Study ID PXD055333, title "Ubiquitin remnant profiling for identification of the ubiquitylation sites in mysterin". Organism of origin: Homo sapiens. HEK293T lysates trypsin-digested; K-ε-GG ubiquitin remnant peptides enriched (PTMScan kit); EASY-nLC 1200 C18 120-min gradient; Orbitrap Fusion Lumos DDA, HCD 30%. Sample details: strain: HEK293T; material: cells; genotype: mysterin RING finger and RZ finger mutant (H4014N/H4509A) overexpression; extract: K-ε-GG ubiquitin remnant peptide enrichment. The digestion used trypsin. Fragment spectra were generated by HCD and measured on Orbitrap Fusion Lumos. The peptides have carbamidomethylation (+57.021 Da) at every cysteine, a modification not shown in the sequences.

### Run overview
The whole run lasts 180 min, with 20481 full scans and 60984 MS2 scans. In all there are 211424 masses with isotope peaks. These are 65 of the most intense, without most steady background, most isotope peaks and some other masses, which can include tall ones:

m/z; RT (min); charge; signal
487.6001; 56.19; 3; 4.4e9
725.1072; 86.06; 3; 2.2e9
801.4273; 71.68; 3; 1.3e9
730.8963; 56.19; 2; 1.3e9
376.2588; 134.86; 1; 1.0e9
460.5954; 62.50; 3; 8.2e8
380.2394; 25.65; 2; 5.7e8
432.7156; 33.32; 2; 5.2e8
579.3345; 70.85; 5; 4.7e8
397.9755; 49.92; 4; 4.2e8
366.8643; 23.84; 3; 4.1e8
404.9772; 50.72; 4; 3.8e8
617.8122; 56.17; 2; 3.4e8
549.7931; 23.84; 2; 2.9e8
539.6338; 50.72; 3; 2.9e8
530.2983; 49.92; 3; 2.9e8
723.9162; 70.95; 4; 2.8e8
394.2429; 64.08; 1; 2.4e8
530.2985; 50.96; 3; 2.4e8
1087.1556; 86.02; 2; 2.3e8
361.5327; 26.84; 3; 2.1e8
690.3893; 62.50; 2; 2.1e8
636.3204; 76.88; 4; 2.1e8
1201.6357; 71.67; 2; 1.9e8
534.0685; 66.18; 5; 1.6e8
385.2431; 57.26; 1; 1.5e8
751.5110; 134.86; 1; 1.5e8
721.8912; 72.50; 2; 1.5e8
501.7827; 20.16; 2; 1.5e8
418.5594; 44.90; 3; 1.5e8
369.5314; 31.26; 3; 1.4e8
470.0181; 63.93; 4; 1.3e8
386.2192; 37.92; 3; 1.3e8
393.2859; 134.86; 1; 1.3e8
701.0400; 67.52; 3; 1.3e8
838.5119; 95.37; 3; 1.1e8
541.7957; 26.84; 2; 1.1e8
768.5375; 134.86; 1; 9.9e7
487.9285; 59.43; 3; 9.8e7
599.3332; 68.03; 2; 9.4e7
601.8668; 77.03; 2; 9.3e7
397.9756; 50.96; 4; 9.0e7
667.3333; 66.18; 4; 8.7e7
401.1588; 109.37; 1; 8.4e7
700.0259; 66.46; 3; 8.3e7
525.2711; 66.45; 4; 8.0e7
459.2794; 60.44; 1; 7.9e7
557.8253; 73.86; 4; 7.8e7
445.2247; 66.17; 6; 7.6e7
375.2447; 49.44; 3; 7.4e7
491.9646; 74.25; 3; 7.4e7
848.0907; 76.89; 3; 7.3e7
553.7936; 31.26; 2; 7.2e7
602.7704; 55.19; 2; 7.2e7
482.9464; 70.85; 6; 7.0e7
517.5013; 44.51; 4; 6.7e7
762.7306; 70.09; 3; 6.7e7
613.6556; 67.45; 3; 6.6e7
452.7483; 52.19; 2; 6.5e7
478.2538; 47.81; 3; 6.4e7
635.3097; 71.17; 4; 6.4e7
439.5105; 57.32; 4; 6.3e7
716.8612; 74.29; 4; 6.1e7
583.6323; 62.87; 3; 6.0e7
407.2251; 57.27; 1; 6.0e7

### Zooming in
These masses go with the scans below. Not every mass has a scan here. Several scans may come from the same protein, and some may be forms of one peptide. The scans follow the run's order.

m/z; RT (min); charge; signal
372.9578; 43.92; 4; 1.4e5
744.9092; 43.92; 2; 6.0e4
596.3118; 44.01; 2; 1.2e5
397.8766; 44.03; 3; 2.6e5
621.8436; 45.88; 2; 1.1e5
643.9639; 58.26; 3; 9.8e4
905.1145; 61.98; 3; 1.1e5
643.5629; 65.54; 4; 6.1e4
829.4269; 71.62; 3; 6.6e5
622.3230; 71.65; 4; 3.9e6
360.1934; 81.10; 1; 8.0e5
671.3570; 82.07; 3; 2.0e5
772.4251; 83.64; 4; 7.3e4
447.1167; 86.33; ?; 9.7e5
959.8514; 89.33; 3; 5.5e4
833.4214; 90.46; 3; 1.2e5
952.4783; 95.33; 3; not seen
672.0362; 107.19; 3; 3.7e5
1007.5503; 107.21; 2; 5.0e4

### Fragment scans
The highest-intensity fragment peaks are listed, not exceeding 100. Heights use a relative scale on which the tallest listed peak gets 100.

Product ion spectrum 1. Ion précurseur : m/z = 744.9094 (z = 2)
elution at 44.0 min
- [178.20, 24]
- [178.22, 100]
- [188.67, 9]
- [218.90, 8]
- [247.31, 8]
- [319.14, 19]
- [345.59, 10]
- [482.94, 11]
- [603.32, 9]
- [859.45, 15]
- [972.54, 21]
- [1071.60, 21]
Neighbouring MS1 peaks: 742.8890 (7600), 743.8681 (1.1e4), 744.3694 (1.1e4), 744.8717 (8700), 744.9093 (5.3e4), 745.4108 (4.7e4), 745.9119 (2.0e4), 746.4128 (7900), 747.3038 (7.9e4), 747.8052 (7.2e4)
Fragment matches:
  319.14 b3
  859.45 y6
  972.54 y7
  1071.60 y8
Leading candidate: NGFVVLK[+114.0429]GRPCK (prob. 85%); something else (prob. 15%)
Protein: Eukaryotic translation initiation factor 5A-1 (EIF5A, P63241) (or a close relative)

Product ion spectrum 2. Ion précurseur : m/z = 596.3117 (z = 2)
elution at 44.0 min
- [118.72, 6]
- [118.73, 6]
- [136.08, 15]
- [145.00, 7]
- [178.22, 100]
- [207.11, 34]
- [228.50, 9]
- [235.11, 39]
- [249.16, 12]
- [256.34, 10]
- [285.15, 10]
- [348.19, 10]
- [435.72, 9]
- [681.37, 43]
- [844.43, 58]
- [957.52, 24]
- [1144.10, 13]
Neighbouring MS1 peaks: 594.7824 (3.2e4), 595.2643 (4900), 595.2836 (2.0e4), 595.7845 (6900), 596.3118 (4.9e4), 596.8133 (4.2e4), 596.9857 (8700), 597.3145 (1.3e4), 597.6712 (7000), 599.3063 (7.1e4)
Fragment matches:
  136.08 Y immonium
  207.11 a2
  235.11 b2
  348.19 b3
  681.37 y4
  844.43 y5
  957.52 y6
Leading candidate: AYIYTYK[+114.0429]R (prob. 90%)
Protein: Cell death-inducing p53-target protein 1 (CDIP1, Q9H305)

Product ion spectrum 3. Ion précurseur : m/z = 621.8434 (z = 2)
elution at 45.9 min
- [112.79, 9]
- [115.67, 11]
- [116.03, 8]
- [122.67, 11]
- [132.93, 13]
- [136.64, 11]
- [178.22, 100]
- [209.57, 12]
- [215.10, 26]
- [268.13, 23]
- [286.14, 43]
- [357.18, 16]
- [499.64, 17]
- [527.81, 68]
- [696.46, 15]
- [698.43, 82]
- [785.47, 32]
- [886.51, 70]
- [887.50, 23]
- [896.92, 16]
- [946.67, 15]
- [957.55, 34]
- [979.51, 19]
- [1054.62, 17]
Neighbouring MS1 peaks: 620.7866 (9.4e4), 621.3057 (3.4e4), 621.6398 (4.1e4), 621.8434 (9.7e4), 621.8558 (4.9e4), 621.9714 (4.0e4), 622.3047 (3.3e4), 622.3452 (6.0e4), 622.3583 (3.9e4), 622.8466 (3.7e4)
Fragment matches:
  215.10 b2
  268.13 b3-H2O
  286.14 b3
  357.18 b4
  698.43 y5
  785.47 y6
  886.51 y7
  957.55 y8
Leading candidate: [+42.0106]-ATAATSPALK[+114.0429]R (prob. 99%)
Protein: Conserved oligomeric Golgi complex subunit 1 (COG1, Q8WTW3)

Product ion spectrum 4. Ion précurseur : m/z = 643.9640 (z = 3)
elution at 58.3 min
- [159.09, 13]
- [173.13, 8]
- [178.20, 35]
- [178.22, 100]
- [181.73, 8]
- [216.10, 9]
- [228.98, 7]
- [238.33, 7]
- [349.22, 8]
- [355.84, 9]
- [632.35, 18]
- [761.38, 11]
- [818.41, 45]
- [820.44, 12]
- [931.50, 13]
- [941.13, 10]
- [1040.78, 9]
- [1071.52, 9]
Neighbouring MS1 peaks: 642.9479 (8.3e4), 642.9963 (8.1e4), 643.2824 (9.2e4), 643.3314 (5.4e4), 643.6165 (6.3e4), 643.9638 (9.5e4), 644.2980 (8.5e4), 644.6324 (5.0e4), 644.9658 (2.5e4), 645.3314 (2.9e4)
Fragment matches:
  159.09 W immonium
  632.35 y4
  761.38 y5
  818.41 y6
  931.50 y7
Leading candidate: WETFCTSSLGETNK[+114.0429]R (prob. 90%)
Protein: Serine/threonine-protein phosphatase 6 regulatory subunit 3 (PPP6R3, Q5H9R7)

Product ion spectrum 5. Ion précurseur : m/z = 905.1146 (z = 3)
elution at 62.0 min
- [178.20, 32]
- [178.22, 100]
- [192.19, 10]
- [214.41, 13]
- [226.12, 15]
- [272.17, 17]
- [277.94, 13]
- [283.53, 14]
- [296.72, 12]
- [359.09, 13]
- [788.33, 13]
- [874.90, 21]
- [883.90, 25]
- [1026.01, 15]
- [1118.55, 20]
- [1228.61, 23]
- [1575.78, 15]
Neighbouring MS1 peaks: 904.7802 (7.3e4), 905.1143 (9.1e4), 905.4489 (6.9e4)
Fragment matches:
  226.12 b2
  272.17 y2
  1118.55 b10
Leading candidate: QPPQEPGVREEAEAGDAAPGVNK[+114.0429]PR (prob. 60%); something else (prob. 40%)
Protein: Capping protein, Arp2/3 and myosin-I linker protein 3 (CARMIL3, Q8ND23), if the peptide is right

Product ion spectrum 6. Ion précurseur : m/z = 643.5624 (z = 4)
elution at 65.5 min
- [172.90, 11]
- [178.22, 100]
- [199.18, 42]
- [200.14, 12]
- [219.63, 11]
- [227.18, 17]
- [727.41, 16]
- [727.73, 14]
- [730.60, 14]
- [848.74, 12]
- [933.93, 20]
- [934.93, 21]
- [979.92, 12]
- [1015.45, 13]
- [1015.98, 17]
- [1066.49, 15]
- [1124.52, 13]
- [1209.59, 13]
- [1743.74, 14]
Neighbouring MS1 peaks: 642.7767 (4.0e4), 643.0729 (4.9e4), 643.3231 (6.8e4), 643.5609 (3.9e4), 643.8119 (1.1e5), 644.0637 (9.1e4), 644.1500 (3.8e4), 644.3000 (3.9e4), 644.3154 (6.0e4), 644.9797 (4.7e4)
Fragment matches:
  199.18 a2
  227.18 b2
  933.93 y18++
  1015.45 y19++
Leading candidate: IIVDTYGGWGAHGGGAFSGK[+114.0429]DYTK (prob. 45%); IIVDTYGGWGAHGGGAFSGKDYTK[+114.0429] (prob. 15%); something else (prob. 40%)
The fragments leave the site open.
Protein: S-adenosylmethionine synthase isoform type-2 (MAT2A, P31153) (or a close relative), if the peptide is right

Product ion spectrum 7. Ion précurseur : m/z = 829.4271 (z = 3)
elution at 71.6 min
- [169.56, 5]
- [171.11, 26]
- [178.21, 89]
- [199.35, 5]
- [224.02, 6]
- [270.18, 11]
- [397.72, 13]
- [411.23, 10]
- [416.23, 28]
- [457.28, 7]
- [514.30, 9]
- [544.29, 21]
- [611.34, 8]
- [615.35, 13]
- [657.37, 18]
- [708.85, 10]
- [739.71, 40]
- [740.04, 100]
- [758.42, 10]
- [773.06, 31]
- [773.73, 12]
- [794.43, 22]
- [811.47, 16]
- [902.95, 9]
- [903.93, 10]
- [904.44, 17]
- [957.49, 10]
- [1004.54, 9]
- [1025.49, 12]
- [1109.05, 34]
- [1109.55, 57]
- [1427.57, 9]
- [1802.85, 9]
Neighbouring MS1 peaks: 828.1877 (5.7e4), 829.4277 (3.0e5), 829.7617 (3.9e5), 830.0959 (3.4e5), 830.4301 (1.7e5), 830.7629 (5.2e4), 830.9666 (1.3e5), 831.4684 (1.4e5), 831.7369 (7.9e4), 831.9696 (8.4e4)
Fragment matches:
  171.11 b2
  270.18 b3
  397.72 y7++
  411.23 internal PAK[+114.0429]
  416.23 y4
  544.29 y5
  657.37 y6
  708.85 b12++
  739.71 y18+++
  740.04 y18+++ isotope
  794.43 y7
  903.93 y15++
  957.49 y8
  1109.05 y18++
  1109.55 y18++ isotope
Leading candidate: AVVPAK[+114.0429]YLDEDTIYHLQPSGR (prob. 90%)
Protein: S-adenosylmethionine synthase isoform type-2 (MAT2A, P31153)

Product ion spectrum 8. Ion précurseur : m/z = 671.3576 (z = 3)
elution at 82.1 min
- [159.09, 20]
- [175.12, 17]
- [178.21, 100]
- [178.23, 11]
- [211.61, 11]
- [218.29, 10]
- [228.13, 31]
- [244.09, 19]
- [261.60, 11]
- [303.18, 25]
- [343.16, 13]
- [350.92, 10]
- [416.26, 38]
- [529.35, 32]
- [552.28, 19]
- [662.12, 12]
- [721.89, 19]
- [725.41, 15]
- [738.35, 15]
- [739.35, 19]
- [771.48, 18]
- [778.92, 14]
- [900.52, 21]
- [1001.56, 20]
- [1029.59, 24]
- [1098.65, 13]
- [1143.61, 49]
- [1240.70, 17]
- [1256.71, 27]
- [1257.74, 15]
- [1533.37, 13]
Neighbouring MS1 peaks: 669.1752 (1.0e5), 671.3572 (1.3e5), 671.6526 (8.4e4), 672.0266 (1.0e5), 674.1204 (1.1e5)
Fragment matches:
  159.09 W immonium
  175.12 y1
  228.13 internal LN
  244.09 b2
  303.18 y2
  343.16 b3
  416.26 y3
  529.35 y4
  552.28 b5-H2O
  721.89 y10++
  738.35 b6-H2O
  739.35 b6-NH3
  771.48 y5
  778.92 y11++
  900.52 y6
  1029.59 y7
  1143.61 y8
  1256.71 y9
Leading candidate: QDVLNWLNEEK[+114.0429]IIQR (prob. 99%)
Protein: Serine/threonine-protein phosphatase 6 regulatory subunit 3 (PPP6R3, Q5H9R7)

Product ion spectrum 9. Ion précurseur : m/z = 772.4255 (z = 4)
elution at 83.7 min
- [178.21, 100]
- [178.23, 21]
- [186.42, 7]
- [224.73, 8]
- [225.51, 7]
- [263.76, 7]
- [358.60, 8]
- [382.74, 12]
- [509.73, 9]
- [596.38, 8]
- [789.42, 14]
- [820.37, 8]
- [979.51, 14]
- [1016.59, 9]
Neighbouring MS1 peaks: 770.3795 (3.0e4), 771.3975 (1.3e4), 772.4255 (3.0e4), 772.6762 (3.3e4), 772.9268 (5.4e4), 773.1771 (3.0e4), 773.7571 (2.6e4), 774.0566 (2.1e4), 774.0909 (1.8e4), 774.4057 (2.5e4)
Fragment matches:
  382.74 b7-H2O++
  596.38 b5
  789.42 y14++
  979.51 y18++
  1016.59 b9
Leading candidate: RVLVQVSYAIGVSHPLSISIFHYGTSQK (prob. 60%); something else (prob. 40%)
Protein: S-adenosylmethionine synthase isoform type-2 (MAT2A, P31153), if the peptide is right

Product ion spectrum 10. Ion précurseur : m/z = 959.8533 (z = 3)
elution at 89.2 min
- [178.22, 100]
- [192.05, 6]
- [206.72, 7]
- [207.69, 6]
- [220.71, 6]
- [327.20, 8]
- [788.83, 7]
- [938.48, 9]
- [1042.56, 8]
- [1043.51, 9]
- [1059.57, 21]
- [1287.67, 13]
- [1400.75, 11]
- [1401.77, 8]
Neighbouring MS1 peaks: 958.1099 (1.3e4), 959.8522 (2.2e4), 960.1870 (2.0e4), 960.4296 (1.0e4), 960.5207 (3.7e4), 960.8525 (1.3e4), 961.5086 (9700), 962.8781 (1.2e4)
Fragment matches:
  327.20 b3
  938.48 b9
  1059.57 y10
  1287.67 y12
  1400.75 y13
Leading candidate: NLVAHGQAFSK[+114.0429]PILDLGAEALIMQAR (prob. 60%); something else (prob. 40%)
Protein: Armadillo repeat-containing protein 6 (ARMC6, Q6NXE6), if the peptide is right

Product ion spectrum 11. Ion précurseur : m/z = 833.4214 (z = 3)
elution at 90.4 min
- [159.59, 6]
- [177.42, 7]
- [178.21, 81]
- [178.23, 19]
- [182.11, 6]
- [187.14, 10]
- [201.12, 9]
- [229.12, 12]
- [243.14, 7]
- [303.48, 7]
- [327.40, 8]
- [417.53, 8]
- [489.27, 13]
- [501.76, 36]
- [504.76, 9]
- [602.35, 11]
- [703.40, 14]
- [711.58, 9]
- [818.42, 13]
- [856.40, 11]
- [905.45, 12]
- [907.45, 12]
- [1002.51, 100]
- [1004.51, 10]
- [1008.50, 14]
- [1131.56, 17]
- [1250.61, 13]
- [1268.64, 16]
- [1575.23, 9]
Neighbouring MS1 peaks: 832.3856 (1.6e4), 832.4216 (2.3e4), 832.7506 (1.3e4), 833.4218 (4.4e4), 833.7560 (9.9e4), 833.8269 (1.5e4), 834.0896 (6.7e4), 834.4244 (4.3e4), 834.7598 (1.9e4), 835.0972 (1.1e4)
Fragment matches: none
Leading candidate: no reliable match

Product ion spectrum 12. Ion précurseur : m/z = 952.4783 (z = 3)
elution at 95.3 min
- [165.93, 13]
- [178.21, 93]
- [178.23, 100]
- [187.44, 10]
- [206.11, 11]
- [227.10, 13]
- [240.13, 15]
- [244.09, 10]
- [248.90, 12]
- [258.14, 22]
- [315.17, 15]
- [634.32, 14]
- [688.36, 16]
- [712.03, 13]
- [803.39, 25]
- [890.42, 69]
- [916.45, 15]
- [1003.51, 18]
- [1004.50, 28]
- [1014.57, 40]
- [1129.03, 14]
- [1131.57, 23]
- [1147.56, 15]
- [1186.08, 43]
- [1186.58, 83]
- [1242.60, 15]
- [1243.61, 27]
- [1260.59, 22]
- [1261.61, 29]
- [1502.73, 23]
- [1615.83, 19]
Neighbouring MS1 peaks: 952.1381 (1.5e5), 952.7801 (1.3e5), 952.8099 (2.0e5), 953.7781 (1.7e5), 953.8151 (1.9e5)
Fragment matches:
  240.13 b3-H2O
  258.14 b3
  315.17 internal SLN
  688.36 y6
  803.39 y7
  890.42 y8
  1003.51 y9
  1129.03 y18-NH3++
  1131.57 y10
  1186.08 y19++
  1186.58 y19++ isotope
  1242.60 y11-H2O
  1260.59 y11
  1502.73 y12
  1615.83 y13
Leading candidate: GISLNPEQWSQLK[+114.0429]EQISDIDDAVR (prob. 90%)
Protein: Activated RNA polymerase II transcriptional coactivator p15 (SUB1, P53999)

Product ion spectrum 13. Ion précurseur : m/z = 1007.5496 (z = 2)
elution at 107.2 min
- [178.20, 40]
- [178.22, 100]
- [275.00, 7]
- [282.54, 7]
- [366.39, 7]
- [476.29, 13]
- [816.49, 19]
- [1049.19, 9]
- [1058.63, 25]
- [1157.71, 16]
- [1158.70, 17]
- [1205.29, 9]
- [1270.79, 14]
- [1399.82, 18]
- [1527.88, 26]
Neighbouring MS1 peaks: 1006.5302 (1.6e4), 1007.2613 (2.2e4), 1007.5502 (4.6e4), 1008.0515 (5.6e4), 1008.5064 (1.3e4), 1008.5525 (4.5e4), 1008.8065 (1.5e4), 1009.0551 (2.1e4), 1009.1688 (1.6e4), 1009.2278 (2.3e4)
Fragment matches:
  476.29 y4
  816.49 y7
  1058.63 y8
  1157.71 y9
  1270.79 y10
  1399.82 y11
  1527.88 y12
Leading candidate: DQSGVQELVK[+114.0429]QVLSTLR (prob. 90%)
Protein: Armadillo repeat-containing protein 6 (ARMC6, Q6NXE6)

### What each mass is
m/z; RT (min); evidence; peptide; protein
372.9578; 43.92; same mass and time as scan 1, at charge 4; NGFVVLK[+114.0429]GRPCK; EIF5A (or a close relative)
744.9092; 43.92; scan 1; NGFVVLK[+114.0429]GRPCK; EIF5A (or a close relative)
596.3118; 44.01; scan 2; AYIYTYK[+114.0429]R; CDIP1
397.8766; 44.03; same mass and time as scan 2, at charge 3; AYIYTYK[+114.0429]R; CDIP1
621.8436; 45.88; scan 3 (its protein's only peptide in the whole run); [+42.0106]-ATAATSPALK[+114.0429]R; COG1 (rests on one peptide)
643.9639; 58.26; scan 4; WETFCTSSLGETNK[+114.0429]R; PPP6R3
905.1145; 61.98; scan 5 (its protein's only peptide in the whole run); QPPQEPGVREEAEAGDAAPGVNK[+114.0429]PR (uncertain); CARMIL3, if the peptide is right (rests on one peptide)
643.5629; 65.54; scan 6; IIVDTYGGWGAHGGGAFSGK[+114.0429]DYTK (only a guess); MAT2A (or a close relative), if the peptide is right
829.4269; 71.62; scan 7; AVVPAK[+114.0429]YLDEDTIYHLQPSGR; MAT2A
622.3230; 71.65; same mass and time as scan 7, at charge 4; AVVPAK[+114.0429]YLDEDTIYHLQPSGR; MAT2A
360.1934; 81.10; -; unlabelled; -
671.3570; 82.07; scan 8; QDVLNWLNEEK[+114.0429]IIQR; PPP6R3
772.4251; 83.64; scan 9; RVLVQVSYAIGVSHPLSISIFHYGTSQK (uncertain); MAT2A, if the peptide is right
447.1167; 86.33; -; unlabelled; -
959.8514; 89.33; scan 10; NLVAHGQAFSK[+114.0429]PILDLGAEALIMQAR (uncertain); ARMC6, if the peptide is right
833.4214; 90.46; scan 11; unlabelled; -
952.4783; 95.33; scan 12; GISLNPEQWSQLK[+114.0429]EQISDIDDAVR; SUB1
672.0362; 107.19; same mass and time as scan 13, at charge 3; DQSGVQELVK[+114.0429]QVLSTLR; ARMC6
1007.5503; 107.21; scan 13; DQSGVQELVK[+114.0429]QVLSTLR; ARMC6

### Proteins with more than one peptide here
- Scans 4 and 8: 2 peptides of Serine/threonine-protein phosphatase 6 regulatory subunit 3 (PPP6R3, Q5H9R7). These scans cover residues 180-194 and 496-510 of its 873 residues.